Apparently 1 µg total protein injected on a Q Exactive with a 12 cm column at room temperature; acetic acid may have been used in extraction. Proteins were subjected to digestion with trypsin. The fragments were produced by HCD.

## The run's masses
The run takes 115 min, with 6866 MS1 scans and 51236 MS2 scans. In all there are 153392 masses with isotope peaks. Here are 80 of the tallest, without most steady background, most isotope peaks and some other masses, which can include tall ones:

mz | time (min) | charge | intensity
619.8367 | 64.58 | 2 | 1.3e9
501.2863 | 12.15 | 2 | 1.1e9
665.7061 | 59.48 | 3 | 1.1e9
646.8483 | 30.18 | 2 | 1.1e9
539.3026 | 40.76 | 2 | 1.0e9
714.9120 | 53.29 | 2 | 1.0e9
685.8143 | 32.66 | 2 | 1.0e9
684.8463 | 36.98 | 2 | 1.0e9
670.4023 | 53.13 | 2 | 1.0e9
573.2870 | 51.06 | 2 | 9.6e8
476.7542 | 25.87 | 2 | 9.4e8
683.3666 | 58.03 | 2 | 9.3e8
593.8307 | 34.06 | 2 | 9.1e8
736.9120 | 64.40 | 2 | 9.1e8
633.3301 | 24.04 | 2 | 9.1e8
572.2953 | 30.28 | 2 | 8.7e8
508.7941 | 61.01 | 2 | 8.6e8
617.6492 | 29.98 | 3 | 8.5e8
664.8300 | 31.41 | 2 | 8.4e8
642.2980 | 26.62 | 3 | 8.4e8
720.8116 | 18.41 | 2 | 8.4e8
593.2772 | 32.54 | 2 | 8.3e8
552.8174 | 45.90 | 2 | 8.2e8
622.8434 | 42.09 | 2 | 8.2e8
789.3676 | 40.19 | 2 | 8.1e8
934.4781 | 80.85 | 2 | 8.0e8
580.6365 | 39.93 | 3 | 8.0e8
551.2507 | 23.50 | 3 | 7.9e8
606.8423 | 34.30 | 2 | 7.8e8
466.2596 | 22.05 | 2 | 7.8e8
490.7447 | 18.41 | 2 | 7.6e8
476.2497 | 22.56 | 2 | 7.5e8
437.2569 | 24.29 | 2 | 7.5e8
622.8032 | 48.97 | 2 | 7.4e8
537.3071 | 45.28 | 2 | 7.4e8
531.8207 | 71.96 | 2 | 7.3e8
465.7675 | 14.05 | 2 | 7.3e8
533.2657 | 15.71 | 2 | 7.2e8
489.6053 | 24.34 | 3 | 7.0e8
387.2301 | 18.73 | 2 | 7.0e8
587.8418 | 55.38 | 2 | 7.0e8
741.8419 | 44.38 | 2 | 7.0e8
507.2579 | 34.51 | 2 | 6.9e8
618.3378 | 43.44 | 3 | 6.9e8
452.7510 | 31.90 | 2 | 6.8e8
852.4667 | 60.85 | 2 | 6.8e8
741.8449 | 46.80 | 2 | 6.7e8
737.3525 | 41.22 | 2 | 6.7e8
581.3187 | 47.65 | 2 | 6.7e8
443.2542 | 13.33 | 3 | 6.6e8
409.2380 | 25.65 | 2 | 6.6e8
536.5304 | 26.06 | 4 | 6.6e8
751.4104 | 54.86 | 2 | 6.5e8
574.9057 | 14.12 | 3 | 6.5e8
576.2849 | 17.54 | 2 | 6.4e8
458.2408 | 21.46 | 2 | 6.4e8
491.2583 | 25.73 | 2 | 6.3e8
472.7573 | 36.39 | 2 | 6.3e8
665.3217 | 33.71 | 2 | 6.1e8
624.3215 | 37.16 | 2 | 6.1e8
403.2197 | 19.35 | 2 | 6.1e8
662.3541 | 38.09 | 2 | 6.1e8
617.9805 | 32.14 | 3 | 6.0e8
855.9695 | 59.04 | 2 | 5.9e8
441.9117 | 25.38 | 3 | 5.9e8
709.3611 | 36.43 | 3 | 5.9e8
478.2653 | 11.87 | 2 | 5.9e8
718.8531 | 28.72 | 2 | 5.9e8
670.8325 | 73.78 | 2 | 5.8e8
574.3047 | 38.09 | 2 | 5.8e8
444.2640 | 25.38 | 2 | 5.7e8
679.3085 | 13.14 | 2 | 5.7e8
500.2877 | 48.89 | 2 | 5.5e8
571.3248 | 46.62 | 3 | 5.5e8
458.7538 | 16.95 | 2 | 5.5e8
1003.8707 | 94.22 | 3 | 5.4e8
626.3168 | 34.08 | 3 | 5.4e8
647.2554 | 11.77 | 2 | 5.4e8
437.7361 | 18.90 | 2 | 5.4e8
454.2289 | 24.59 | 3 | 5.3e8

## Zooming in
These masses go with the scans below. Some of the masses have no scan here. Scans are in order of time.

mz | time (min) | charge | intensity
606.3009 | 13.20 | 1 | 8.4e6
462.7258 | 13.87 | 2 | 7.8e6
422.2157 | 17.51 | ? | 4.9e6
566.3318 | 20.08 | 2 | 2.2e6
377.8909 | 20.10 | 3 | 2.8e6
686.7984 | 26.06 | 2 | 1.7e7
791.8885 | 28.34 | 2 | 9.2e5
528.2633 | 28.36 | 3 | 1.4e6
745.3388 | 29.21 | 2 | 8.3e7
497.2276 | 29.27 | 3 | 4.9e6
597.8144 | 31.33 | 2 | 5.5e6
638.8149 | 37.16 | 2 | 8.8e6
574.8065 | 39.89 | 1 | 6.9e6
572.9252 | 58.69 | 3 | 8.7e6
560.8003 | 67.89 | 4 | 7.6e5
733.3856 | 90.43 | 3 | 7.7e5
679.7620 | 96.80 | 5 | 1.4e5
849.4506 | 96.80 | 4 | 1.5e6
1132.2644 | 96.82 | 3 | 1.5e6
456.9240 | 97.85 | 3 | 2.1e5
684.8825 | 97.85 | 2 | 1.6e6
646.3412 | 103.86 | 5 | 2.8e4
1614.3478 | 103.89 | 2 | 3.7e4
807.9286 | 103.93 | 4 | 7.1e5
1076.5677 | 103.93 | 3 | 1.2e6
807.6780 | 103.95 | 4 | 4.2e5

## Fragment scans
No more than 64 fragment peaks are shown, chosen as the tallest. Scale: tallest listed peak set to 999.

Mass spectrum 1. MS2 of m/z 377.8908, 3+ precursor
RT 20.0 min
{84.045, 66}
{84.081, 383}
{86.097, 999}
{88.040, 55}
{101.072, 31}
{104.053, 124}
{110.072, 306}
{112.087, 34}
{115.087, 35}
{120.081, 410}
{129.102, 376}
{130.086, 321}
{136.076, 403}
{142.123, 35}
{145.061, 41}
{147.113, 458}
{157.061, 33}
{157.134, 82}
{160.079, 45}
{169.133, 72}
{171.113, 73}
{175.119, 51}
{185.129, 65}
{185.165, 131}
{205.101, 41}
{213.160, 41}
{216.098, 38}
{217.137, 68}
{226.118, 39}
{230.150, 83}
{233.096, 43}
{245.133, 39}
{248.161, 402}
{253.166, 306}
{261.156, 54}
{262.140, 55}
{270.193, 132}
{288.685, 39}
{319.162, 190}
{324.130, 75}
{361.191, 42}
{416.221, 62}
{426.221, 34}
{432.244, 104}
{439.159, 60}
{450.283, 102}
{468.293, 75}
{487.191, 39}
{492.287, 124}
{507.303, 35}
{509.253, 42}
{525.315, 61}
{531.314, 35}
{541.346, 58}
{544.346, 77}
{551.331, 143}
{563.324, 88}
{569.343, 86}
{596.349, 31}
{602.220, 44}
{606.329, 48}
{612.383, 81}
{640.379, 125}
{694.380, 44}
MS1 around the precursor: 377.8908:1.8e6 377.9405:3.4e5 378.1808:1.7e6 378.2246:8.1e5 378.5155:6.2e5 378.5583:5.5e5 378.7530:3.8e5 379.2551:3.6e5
Assignments: 147.113 = y1 +K; 248.161 = y2 +T; 492.287 = y4 +LM; 563.324 = y5 +A; 270.193 = b2 +LR; 468.293 = b4 +PT; 569.343 = b5 +T; 640.379 = b6 +A; 129.102 = y1-H2O; 130.086 = y1-NH3; 230.150 = y2-H2O; 361.191 = y3-H2O; 253.166 = b2-NH3; 175.119 = b3-H2O^2; 450.283 = b4-H2O; 551.331 = b5-H2O; 541.346 = a5; 612.383 = a6; 157.134 = internal AL-CO; 185.129 = internal AL; 205.101 = internal MT-CO; 217.137 = internal LM-CO; 233.096 = internal MT; 245.133 = internal LM; 84.081 = imm. K-NH3; 86.097 = imm. L/I; 104.053 = imm. M; 112.087 = imm. R-NH3
Best candidate: LRPTTALMTK, almost certain, 99%

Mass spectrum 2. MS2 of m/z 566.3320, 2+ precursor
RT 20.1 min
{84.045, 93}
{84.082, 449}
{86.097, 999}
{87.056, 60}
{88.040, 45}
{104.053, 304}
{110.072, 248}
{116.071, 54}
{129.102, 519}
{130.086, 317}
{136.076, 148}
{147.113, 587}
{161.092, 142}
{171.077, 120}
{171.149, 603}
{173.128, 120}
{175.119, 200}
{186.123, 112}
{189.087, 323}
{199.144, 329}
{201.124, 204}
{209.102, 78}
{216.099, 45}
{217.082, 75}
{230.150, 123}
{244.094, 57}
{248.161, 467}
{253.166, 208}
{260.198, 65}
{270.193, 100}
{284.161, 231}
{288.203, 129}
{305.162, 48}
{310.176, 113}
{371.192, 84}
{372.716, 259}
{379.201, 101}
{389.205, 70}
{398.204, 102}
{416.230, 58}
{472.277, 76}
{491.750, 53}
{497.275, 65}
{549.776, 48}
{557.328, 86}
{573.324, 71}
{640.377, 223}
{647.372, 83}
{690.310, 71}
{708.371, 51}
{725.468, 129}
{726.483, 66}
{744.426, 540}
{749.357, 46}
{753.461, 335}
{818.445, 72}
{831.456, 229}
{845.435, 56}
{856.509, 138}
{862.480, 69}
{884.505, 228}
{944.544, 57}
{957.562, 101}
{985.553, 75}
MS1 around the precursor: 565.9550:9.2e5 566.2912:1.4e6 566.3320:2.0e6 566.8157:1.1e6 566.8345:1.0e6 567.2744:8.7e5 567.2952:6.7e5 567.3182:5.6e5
The same neutral mass as scan 1, at another charge and at about the same time. Shared peaks include that scan's b2, b6, y1 and y2.
Assignments: 147.113 = y1 +K; 248.161 = y2 +T; 379.201 = y3 +M; 862.480 = y8; 270.193 = b2 +LR; 640.377 = b6; 753.461 = b7 +L; 884.505 = b8 +M; 985.553 = b9 +T; 129.102 = y1-H2O; 130.086 = y1-NH3; 230.150 = y2-H2O; 253.166 = b2-NH3; 725.468 = a7; 856.509 = a8; 957.562 = a9; 557.328 = precursor-H2O^2; 371.192 = internal PTTA; 84.082 = imm. K-NH3; 86.097 = imm. L/I; 104.053 = imm. M
Best candidate: LRPTTALMTK, almost certain, 99%
Probably mixed in: TSLSPGSGVVTK [z=2] - 189.087 = b2; 389.205 = b4; 647.372 = y7; 744.426 = y8; 831.456 = y9; 944.544 = y10

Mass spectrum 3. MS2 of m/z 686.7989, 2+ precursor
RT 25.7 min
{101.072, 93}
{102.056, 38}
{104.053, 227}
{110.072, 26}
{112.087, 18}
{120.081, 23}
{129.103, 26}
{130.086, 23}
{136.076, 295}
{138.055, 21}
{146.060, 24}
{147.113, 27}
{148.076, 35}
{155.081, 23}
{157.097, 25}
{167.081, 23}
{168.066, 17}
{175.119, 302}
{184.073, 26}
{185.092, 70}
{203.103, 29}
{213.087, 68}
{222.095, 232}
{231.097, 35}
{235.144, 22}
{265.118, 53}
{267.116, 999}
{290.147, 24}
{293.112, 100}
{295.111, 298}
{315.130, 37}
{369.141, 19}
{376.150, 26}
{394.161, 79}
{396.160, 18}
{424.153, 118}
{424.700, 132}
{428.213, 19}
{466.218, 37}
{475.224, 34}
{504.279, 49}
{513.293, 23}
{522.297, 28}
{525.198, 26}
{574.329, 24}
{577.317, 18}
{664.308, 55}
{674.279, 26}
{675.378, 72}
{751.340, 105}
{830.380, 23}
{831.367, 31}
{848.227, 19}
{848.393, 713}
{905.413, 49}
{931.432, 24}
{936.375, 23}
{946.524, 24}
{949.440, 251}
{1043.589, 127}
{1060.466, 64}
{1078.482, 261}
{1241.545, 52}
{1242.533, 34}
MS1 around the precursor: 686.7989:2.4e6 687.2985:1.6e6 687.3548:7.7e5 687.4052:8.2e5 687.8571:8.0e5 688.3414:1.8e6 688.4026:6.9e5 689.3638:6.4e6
Assignments: 175.119 = y1 +R; 290.147 = y2 +D; 504.279 = y4 +TI; 664.308 = y5 +C(cam); 751.340 = y6 +S; 848.393 = y7 +P; 424.700 = y7^2; 949.440 = y8 +T; 475.224 = y8^2; 1078.482 = y9 +E; 1241.545 = y10 +Y; 295.111 = b2 +MY; 424.153 = b3 +E; 525.198 = b4 +T; 830.380 = y7-H2O; 831.367 = y7-NH3; 931.432 = y8-H2O; 466.218 = y8-H2O^2; 1060.466 = y9-H2O; 267.116 = a2; 396.160 = a3; 157.097 = internal PS-CO; 167.081 = internal PS-H2O; 185.092 = internal PS; 203.103 = internal ET-CO; 213.087 = internal ET-H2O; 231.097 = internal ET; 265.118 = internal YE-CO; 293.112 = internal YE; 376.150 = internal YET-H2O; 394.161 = internal YET; 674.279 = internal PSC(cam)TID; 102.056 = imm. E; 104.053 = imm. M; 112.087 = imm. R-NH3; 136.076 = imm. Y
Best candidate: MYETPSC(cam)TIDR, almost certain, 99%

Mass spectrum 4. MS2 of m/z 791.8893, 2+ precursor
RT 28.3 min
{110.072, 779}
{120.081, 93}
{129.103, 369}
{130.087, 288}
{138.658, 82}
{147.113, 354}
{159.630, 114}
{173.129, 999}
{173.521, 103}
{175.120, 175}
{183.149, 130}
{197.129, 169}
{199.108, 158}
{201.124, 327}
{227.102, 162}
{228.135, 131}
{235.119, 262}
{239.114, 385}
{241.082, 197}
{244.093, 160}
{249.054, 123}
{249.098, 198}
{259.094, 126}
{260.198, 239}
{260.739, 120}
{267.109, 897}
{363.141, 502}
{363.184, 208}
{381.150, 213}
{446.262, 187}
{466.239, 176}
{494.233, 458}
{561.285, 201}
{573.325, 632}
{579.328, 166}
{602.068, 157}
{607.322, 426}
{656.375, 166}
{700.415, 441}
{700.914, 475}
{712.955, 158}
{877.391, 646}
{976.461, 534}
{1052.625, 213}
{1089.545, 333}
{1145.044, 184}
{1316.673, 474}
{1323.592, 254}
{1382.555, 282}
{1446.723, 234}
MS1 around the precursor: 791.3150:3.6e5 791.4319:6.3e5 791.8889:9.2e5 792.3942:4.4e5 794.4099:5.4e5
Assignments: 147.113 = y1 +K; 260.198 = y2 +L; 446.262 = y4 +GE; 561.285 = y5 +D; 877.391 = y9; 976.461 = y10 +V; 1089.545 = y11 +I; 1316.673 = y13 +NL; 267.109 = b2 +HE; 381.150 = b3 +N; 494.233 = b4 +L; 607.322 = b5 +I; 1323.592 = b13; 129.103 = y1-H2O; 130.087 = y1-NH3; 249.098 = b2-H2O; 363.141 = b3-H2O; 239.114 = a2; 466.239 = a4; 579.328 = a5; 228.135 = internal NL; 244.093 = internal EN; 110.072 = imm. H
Best candidate: HENLIVSGGDDGELK, almost certain, 99%

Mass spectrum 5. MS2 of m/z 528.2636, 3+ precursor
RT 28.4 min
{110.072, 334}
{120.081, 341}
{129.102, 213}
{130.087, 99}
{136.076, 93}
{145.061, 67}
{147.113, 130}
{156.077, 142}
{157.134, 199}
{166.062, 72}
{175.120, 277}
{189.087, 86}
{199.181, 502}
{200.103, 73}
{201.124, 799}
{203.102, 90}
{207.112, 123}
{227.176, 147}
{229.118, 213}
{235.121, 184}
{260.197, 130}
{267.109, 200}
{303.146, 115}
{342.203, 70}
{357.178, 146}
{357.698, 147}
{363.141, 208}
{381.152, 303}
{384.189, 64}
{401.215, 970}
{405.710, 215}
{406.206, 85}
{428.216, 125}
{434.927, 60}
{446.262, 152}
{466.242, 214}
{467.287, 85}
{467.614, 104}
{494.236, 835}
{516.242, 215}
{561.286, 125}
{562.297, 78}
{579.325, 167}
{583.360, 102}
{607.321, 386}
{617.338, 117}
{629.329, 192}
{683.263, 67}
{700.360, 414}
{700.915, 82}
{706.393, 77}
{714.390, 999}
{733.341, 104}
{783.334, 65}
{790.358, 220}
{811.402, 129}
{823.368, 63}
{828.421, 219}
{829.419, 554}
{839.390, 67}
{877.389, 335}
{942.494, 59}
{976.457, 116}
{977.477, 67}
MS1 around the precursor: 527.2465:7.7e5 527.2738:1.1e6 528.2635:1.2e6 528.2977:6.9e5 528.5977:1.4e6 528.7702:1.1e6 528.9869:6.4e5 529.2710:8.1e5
The same neutral mass as scan 4, in a different charge state and at about the same time. Shared peaks include scan 4's b4, b5, y1, y2, y4, y5, y9 and y10.
Assignments: 147.113 = y1 +K; 260.197 = y2 +L; 446.262 = y4 +GE; 561.286 = y5 +D; 733.341 = y7 +GD; 790.358 = y8 +G; 877.389 = y9 +S; 976.457 = y10 +V; 267.109 = b2 +HE; 381.152 = b3 +N; 494.236 = b4 +L; 607.321 = b5 +I; 706.393 = b6 +V; 129.102 = y1-H2O; 130.087 = y1-NH3; 363.141 = b3-H2O; 466.242 = a4; 579.325 = a5; 357.178 = internal ENL; 110.072 = imm. H
Best candidate: HENLIVSGGDDGELK, almost certain, 99%

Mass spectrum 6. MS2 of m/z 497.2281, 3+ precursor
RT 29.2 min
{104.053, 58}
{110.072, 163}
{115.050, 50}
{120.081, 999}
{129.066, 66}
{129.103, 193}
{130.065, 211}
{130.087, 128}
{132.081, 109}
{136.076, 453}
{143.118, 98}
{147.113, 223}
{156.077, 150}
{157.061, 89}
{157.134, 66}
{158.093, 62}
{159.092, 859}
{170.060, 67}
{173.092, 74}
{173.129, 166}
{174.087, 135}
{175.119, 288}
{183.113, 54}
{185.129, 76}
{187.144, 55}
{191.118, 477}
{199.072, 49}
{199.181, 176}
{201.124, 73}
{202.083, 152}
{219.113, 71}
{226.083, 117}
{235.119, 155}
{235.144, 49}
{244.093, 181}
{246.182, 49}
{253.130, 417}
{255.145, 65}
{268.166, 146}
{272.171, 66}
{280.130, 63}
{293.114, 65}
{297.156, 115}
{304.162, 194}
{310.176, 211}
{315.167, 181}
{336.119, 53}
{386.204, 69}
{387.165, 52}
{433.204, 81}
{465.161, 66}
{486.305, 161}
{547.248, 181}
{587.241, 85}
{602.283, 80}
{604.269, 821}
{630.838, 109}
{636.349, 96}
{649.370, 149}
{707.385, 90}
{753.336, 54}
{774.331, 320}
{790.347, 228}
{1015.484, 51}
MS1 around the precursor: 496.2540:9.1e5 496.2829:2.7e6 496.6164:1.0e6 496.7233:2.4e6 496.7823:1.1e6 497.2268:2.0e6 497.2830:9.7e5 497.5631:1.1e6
Assignments: 175.119 = y1 +R; 304.162 = y2 +E; 433.204 = y3 +E; 547.248 = y4 +N; 604.269 = y5 +G; 790.347 = y6 +W; 202.083 = b2 +NS; 315.167 = b3 +L; 386.204 = b4 +A; 158.093 = y1-NH3; 587.241 = y5-NH3; 387.165 = y6-NH3^2; 297.156 = b3-H2O; 174.087 = a2; 159.092 = imm. W
Best candidate: NSLAANEWGNEER, almost certain, 99%

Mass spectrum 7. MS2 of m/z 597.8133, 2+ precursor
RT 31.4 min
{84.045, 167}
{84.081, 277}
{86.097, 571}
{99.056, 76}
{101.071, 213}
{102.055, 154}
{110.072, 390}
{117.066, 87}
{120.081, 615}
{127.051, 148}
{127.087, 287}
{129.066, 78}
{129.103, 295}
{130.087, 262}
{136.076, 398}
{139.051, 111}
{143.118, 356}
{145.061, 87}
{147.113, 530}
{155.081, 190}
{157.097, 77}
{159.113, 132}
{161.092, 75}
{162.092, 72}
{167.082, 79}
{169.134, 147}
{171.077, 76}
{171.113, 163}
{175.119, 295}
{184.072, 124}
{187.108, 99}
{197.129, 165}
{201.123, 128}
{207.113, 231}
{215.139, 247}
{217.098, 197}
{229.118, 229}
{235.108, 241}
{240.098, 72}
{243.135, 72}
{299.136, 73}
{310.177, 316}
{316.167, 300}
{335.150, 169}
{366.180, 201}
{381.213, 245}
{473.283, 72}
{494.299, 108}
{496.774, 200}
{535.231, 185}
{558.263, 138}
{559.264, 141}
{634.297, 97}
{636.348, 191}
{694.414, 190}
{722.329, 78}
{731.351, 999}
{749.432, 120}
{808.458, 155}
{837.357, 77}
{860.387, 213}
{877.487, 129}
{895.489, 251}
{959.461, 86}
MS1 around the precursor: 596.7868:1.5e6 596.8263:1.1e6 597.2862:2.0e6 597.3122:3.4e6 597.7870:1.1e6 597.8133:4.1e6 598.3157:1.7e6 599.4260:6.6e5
Assignments: 147.113 = y1 +K; 310.177 = y2 +Y; 381.213 = y3 +A; 494.299 = y4 +L; 694.414 = y6 +SL; 808.458 = y7 +N; 895.489 = y8 +S; 496.774 = y9^2 +P; 145.061 = b2 +GS; 299.136 = b4 +GP; 129.103 = y1-H2O; 130.087 = y1-NH3; 877.487 = y8-H2O; 127.051 = b2-H2O; 184.072 = b3-H2O; 117.066 = a2; 84.081 = imm. K-NH3; 86.097 = imm. L/I; 136.076 = imm. Y
Best candidate: GSGPSNSLLAYK with an M+1 precursor, highly likely, 90%; TSEQLYNAIR, less likely, 5%
More than one sequence is compatible with the scan.

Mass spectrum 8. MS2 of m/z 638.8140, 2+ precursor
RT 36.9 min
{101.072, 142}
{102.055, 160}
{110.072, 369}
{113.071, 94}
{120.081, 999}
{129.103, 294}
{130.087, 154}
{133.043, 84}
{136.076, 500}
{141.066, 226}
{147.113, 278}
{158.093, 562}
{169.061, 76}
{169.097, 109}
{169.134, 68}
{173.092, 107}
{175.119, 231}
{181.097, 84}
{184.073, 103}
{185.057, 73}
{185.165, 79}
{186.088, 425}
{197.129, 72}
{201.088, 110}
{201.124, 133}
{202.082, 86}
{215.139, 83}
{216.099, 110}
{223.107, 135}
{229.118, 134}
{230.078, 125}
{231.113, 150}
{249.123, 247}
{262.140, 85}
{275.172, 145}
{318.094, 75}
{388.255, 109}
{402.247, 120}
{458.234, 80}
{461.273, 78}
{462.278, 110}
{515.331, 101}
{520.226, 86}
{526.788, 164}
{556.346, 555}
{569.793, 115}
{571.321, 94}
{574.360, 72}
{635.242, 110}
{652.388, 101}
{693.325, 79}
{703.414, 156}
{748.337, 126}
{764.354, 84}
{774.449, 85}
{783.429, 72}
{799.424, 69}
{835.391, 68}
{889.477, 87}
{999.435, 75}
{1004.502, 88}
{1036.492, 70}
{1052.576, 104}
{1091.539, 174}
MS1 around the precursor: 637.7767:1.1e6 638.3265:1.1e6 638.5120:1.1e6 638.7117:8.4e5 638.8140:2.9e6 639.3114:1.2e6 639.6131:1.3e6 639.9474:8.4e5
Assignments: 147.113 = y1 +K; 275.172 = y3 +GA; 388.255 = y4 +L; 556.346 = y6 +PA; 703.414 = y7 +F; 774.449 = y8 +A; 889.477 = y9 +D; 1004.502 = y10 +D; 1091.539 = y11 +S; 186.088 = b2 +NA; 129.103 = y1-H2O; 130.087 = y1-NH3; 201.124 = y2-NH3; 169.061 = b2-NH3; 158.093 = a2; 318.094 = internal SDD; 120.081 = imm. F
Best candidate: NASDDAFPALGAK, almost certain, 99%

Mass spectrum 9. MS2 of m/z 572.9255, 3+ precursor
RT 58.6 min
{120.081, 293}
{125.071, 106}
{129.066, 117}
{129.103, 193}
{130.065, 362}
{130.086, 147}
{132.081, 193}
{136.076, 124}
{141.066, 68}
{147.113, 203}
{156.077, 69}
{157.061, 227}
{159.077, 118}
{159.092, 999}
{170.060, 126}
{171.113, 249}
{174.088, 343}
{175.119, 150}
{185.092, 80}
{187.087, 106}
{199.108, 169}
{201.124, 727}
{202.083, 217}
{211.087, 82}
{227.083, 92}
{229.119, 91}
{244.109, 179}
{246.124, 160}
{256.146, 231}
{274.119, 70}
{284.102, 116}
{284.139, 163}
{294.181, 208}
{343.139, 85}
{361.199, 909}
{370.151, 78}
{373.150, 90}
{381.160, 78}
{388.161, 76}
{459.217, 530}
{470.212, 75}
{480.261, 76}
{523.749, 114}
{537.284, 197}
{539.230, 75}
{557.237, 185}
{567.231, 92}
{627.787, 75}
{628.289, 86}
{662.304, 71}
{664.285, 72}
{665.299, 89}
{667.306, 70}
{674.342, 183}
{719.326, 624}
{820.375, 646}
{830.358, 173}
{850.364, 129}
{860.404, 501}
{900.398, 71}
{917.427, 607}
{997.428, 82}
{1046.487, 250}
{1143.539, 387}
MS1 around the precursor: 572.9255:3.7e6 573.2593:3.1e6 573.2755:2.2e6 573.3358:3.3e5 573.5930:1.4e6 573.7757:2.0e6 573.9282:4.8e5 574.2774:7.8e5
Assignments: 147.113 = y1 +K; 294.181 = y2 +F; 480.261 = y3 +W; 537.284 = y4 +G; 674.342 = y5 +H; 860.404 = y7 +GE; 1046.487 = y8 +W; 523.749 = y8^2; 1143.539 = y9 +P; 665.299 = y11^2 +GE; 202.083 = b2 +NS; 388.161 = b3 +W; 129.103 = y1-H2O; 130.086 = y1-NH3; 627.787 = y10-H2O^2; 370.151 = b3-H2O; 174.088 = a2; 373.150 = internal WGE; 664.285 = internal PWGEHG; 120.081 = imm. F; 159.092 = imm. W; 628.289 = y10-H2O^2+i
Best candidate: NSWGEPWGEHGWFK, almost certain, 99%

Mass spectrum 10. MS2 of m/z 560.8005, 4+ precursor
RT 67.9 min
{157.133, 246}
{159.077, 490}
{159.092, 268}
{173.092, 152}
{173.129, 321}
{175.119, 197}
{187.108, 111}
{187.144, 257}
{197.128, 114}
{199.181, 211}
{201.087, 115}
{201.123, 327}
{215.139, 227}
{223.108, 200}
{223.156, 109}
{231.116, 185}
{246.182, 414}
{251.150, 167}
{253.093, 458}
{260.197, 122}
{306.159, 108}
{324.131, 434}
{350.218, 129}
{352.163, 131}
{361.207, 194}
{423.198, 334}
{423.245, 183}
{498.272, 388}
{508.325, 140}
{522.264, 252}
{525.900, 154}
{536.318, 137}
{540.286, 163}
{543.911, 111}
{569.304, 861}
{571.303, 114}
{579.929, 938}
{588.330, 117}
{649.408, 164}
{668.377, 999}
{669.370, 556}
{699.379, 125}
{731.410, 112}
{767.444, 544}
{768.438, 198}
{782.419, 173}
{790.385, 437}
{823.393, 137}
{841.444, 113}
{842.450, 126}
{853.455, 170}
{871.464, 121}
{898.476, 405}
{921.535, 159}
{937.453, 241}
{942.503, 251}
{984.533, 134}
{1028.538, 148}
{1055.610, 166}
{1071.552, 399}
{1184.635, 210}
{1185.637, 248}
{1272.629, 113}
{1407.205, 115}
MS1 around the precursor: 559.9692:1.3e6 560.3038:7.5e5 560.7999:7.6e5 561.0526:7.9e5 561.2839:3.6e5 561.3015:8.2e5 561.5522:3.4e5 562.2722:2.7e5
Assignments: 246.182 = y2 +VK; 361.207 = y3 +D; 498.272 = y4 +H; 569.304 = y5 +A; 668.377 = y6 +V; 767.444 = y7 +V; 898.476 = y8 +M; 159.077 = b2 +SA; 324.131 = internal AHD; 350.218 = internal VHL; 352.163 = internal HDV; 423.198 = internal VAHD
Best candidate: SAISVVHLYTAAEMVVAHDVK, highly likely, 90%

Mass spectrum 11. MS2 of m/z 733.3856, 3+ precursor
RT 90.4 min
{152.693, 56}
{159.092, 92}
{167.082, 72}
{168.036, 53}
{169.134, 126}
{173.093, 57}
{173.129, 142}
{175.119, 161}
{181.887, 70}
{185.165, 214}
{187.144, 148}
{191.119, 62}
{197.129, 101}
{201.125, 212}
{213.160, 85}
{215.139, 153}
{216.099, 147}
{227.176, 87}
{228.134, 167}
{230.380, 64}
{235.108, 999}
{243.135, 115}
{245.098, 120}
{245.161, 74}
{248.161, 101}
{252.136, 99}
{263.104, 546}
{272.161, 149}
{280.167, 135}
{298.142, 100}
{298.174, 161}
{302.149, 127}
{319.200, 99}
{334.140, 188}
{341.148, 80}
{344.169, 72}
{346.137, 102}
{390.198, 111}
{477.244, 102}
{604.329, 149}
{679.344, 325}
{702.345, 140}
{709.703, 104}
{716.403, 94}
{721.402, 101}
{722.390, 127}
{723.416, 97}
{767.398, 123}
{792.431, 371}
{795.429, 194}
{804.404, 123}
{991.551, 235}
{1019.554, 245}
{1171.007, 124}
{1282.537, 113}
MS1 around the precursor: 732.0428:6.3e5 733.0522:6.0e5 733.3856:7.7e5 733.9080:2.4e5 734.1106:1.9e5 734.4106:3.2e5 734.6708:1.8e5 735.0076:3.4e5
Assignments: 248.161 = y2 +TK; 319.200 = y3 +A; 679.344 = y6 +C(cam)SL; 792.431 = y7 +L; 1019.554 = y9 +NL; 263.104 = b2 +DF; 334.140 = b3 +A; 702.345 = b7; 235.108 = a2; 272.161 = internal SLA; 280.167 = internal PSL-H2O; 298.174 = internal PSL
Best candidate: DFAPSLAFSQINLLC(cam)SLATK with an M+2 precursor, highly likely, 85%

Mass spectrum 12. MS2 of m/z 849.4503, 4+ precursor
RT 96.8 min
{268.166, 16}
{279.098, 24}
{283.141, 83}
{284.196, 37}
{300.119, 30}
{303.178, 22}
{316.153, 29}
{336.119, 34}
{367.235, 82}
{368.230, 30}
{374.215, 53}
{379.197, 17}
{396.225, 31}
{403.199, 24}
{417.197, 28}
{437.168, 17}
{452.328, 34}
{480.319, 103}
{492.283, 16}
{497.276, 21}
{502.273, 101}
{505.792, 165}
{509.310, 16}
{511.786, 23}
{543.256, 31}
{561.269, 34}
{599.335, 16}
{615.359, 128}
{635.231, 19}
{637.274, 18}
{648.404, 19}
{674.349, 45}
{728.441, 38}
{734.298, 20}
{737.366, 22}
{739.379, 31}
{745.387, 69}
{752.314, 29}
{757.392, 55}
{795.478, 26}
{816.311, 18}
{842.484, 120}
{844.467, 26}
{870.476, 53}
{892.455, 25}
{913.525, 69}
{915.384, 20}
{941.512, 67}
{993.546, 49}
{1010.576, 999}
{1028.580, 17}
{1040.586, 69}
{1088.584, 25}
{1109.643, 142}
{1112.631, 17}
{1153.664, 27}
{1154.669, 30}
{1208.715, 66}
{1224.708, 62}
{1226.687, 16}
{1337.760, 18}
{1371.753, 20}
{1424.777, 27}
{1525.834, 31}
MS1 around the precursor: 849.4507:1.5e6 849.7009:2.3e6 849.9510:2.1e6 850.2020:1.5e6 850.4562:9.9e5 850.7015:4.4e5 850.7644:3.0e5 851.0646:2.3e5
Assignments: 303.178 = y2 +QR; 374.215 = y3 +A; 502.273 = y4 +Q; 615.359 = y5 +L; 728.441 = y6 +L; 842.484 = y7 +N; 913.525 = y8 +A; 1010.576 = y9 +P; 505.792 = y9^2; 1109.643 = y10 +V; 1208.715 = y11 +V; 1337.760 = y12 +E; 1424.777 = y13 +S; 1525.834 = y14 +T; 284.196 = b3 +LGI; 480.319 = b5 +PV; 648.404 = b7 +PA; 795.478 = b8 +F; 1040.586 = b11 +SSA; 1153.664 = b12 +L; 1224.708 = b13 +A; 1371.753 = b14 +F; 993.546 = y9-NH3; 497.276 = y9-NH3^2; 268.166 = internal GIP; 279.098 = internal YD; 283.141 = internal PAN; 316.153 = internal SEV; 336.119 = internal YDG; 367.235 = internal GIPV; 396.225 = internal PANL; 403.199 = internal PAFS; 417.197 = internal TSEV; 437.168 = internal DGYT; 509.310 = internal PANLL; 561.269 = internal PAFSSA; 1154.669 = b12+i
Best candidate: LGIPVPAFSSALAFYDGYTSEVVPANLLQAQR, almost certain, 99%

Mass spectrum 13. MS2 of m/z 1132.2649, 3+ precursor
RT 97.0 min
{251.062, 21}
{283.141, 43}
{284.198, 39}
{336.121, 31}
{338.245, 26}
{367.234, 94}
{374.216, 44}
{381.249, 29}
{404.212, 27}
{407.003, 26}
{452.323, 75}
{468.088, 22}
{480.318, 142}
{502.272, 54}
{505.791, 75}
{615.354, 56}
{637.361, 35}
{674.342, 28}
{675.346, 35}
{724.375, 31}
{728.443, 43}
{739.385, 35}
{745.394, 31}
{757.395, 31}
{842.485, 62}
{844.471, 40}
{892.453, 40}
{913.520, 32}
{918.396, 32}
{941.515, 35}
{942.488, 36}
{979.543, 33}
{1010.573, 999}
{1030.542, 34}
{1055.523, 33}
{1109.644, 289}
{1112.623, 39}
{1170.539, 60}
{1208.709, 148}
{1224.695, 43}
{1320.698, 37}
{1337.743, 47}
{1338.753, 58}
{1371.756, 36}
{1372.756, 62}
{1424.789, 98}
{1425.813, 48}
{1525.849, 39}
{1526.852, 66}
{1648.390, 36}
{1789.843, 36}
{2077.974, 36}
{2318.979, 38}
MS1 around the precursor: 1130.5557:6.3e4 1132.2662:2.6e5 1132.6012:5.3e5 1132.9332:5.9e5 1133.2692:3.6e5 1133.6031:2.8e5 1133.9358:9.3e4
The same neutral mass as scan 12, in a different charge state and at about the same time. Shared peaks include that scan's y8, y9, y9^2, y10, y11, y12, y13 and y14.
Assignments: 374.216 = y3 +AQR; 502.272 = y4 +Q; 615.354 = y5 +L; 728.443 = y6 +L; 842.485 = y7 +N; 913.520 = y8 +A; 1010.573 = y9 +P; 505.791 = y9^2; 1109.644 = y10 +V; 1208.709 = y11 +V; 1337.743 = y12 +E; 1424.789 = y13 +S; 1525.849 = y14 +T; 284.198 = b3 +LGI; 381.249 = b4 +P; 480.318 = b5 +V; 1224.695 = b13; 1371.756 = b14 +F; 452.323 = a5; 283.141 = internal PAN; 336.121 = internal YDG; 367.234 = internal GIPV; 1338.753 = y12+i; 1526.852 = y14+i
Best candidate: LGIPVPAFSSALAFYDGYTSEVVPANLLQAQR, almost certain, 99%

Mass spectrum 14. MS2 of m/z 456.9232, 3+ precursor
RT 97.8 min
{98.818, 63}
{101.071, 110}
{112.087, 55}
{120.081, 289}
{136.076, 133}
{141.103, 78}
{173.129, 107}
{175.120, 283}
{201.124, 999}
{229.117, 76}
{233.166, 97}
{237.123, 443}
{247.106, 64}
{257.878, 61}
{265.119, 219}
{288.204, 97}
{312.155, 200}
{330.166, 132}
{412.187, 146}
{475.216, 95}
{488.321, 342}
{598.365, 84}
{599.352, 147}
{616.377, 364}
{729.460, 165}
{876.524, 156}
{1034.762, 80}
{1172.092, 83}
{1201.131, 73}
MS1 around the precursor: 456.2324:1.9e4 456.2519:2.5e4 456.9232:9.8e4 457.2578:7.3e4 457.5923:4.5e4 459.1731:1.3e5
Assignments: 175.120 = y1 +R; 288.204 = y2 +L; 488.321 = y4 +SL; 616.377 = y5 +Q; 729.460 = y6 +I; 876.524 = y7 +F; 229.117 = b2 +DI; 330.166 = b3 +T; 598.365 = y5-H2O; 599.352 = y5-NH3; 312.155 = b3-H2O; 475.216 = b4-H2O; 201.124 = a2; 237.123 = internal TY-CO; 247.106 = internal TY-H2O; 265.119 = internal TY; 412.187 = internal TYF; 101.071 = imm. Q; 112.087 = imm. R-NH3; 120.081 = imm. F; 136.076 = imm. Y
Best candidate: DITYFIQSLLR, almost certain, 99%

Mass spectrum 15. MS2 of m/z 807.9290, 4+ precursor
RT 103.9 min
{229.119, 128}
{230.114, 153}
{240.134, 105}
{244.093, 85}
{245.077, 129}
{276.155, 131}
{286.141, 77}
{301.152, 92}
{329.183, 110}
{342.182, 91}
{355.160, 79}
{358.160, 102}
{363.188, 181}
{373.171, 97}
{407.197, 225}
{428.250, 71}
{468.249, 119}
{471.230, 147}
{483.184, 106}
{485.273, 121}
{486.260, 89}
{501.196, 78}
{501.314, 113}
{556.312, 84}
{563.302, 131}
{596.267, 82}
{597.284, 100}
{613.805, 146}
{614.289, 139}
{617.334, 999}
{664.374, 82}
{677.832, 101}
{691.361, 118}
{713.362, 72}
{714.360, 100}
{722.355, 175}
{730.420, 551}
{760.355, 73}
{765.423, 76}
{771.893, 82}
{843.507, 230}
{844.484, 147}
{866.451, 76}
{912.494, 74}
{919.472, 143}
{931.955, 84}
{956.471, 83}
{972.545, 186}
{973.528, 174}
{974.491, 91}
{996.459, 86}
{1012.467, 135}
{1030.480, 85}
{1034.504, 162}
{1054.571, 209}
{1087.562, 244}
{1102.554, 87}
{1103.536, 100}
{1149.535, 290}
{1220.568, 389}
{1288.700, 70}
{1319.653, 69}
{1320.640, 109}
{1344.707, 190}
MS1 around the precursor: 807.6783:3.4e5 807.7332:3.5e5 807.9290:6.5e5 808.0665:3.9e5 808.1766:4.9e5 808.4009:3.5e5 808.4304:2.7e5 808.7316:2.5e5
Assignments: 276.155 = y2 +EK; 407.197 = y3 +M; 617.334 = y5 +PL; 730.420 = y6 +L; 843.507 = y7 +I; 972.545 = y8 +E; 1087.562 = y9 +D; 1344.707 = y12 +GSL; 485.273 = b5; 556.312 = b6 +A; 1030.480 = b11; 468.249 = b5-NH3; 1012.467 = b11-H2O; 230.114 = internal ATG; 286.141 = internal DLG; 301.152 = internal TQA; 329.183 = internal VATG; 342.182 = internal PLM; 358.160 = internal LDE; 373.171 = internal DLGS; 471.230 = internal PLME
Best candidate: TLGNVATGNDSLTQAVIDLGSLDEILPLMEK with an M+1 precursor, highly likely, 90%

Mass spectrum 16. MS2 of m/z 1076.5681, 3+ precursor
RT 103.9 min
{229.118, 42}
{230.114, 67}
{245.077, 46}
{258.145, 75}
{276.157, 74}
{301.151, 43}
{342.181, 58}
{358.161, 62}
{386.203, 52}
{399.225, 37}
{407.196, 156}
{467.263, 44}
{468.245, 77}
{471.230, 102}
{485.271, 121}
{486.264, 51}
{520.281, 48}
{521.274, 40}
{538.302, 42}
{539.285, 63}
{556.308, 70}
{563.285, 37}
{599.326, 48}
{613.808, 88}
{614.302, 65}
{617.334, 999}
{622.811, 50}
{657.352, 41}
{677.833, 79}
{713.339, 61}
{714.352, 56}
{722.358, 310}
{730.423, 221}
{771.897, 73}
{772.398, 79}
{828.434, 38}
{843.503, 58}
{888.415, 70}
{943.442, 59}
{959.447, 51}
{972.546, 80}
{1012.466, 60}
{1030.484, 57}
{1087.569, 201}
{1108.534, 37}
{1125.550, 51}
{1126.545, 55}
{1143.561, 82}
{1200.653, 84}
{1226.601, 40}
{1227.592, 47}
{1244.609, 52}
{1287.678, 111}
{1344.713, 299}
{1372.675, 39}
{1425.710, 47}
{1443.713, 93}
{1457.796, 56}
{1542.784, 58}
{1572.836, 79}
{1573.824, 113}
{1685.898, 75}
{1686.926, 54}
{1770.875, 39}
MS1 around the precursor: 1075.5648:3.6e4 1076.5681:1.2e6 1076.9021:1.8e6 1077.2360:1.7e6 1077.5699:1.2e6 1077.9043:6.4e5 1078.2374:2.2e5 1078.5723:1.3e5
Assignments: 276.157 = y2 +EK; 407.196 = y3 +M; 520.281 = y4 +L; 617.334 = y5 +P; 730.423 = y6 +L; 843.503 = y7 +I; 972.546 = y8 +E; 1087.569 = y9 +D; 1200.653 = y10 +L; 1287.678 = y11 +S; 1344.713 = y12 +G; 1457.796 = y13 +L; 1572.836 = y14 +D; 1685.898 = y15 +I; 386.203 = b4; 485.271 = b5 +V; 556.308 = b6 +A; 657.352 = b7 +T; 828.434 = b9 +GN; 943.442 = b10 +D; 1030.484 = b11 +S; 1143.561 = b12 +L; 1244.609 = b13 +T; 1372.675 = b14 +Q; 1443.713 = b15 +A; 1542.784 = b16 +V; 1770.875 = b18 +ID; 258.145 = y2-H2O; 599.326 = y5-H2O; 467.263 = b5-H2O; 468.245 = b5-NH3; 538.302 = b6-H2O; 539.285 = b6-NH3; 1012.466 = b11-H2O; 1125.550 = b12-H2O; 1126.545 = b12-NH3; 1226.601 = b13-H2O; 1227.592 = b13-NH3; 1425.710 = b15-H2O; 229.118 = internal ID; 230.114 = internal TQ; 245.077 = internal DE; 301.151 = internal TQA; 358.161 = internal LDE; 399.225 = internal AVID; 471.230 = internal PLME
Best candidate: TLGNVATGNDSLTQAVIDLGSLDEILPLMEK, almost certain, 99%

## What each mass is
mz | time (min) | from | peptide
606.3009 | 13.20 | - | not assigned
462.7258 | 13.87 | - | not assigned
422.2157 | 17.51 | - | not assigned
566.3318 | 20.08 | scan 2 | LRPTTALMTK
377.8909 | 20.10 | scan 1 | LRPTTALMTK
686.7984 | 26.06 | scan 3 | MYETPSC(cam)TIDR
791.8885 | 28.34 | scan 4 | HENLIVSGGDDGELK
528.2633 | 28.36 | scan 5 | HENLIVSGGDDGELK
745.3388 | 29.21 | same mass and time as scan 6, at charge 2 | NSLAANEWGNEER
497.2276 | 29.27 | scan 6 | NSLAANEWGNEER
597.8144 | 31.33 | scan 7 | GSGPSNSLLAYK with an M+1 precursor
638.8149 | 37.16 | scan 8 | NASDDAFPALGAK
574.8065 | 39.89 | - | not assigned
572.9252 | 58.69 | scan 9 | NSWGEPWGEHGWFK
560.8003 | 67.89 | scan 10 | SAISVVHLYTAAEMVVAHDVK
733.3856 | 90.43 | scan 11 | DFAPSLAFSQINLLC(cam)SLATK with an M+2 precursor
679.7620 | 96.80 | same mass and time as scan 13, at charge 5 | LGIPVPAFSSALAFYDGYTSEVVPANLLQAQR
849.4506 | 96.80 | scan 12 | LGIPVPAFSSALAFYDGYTSEVVPANLLQAQR
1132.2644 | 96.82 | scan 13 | LGIPVPAFSSALAFYDGYTSEVVPANLLQAQR
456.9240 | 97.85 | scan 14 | DITYFIQSLLR
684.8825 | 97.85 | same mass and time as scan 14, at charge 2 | DITYFIQSLLR
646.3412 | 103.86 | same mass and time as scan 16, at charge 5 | TLGNVATGNDSLTQAVIDLGSLDEILPLMEK
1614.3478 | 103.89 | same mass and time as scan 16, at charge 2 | TLGNVATGNDSLTQAVIDLGSLDEILPLMEK
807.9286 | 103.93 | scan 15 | TLGNVATGNDSLTQAVIDLGSLDEILPLMEK with an M+1 precursor
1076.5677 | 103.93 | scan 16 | TLGNVATGNDSLTQAVIDLGSLDEILPLMEK
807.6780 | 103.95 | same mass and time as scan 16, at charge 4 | TLGNVATGNDSLTQAVIDLGSLDEILPLMEK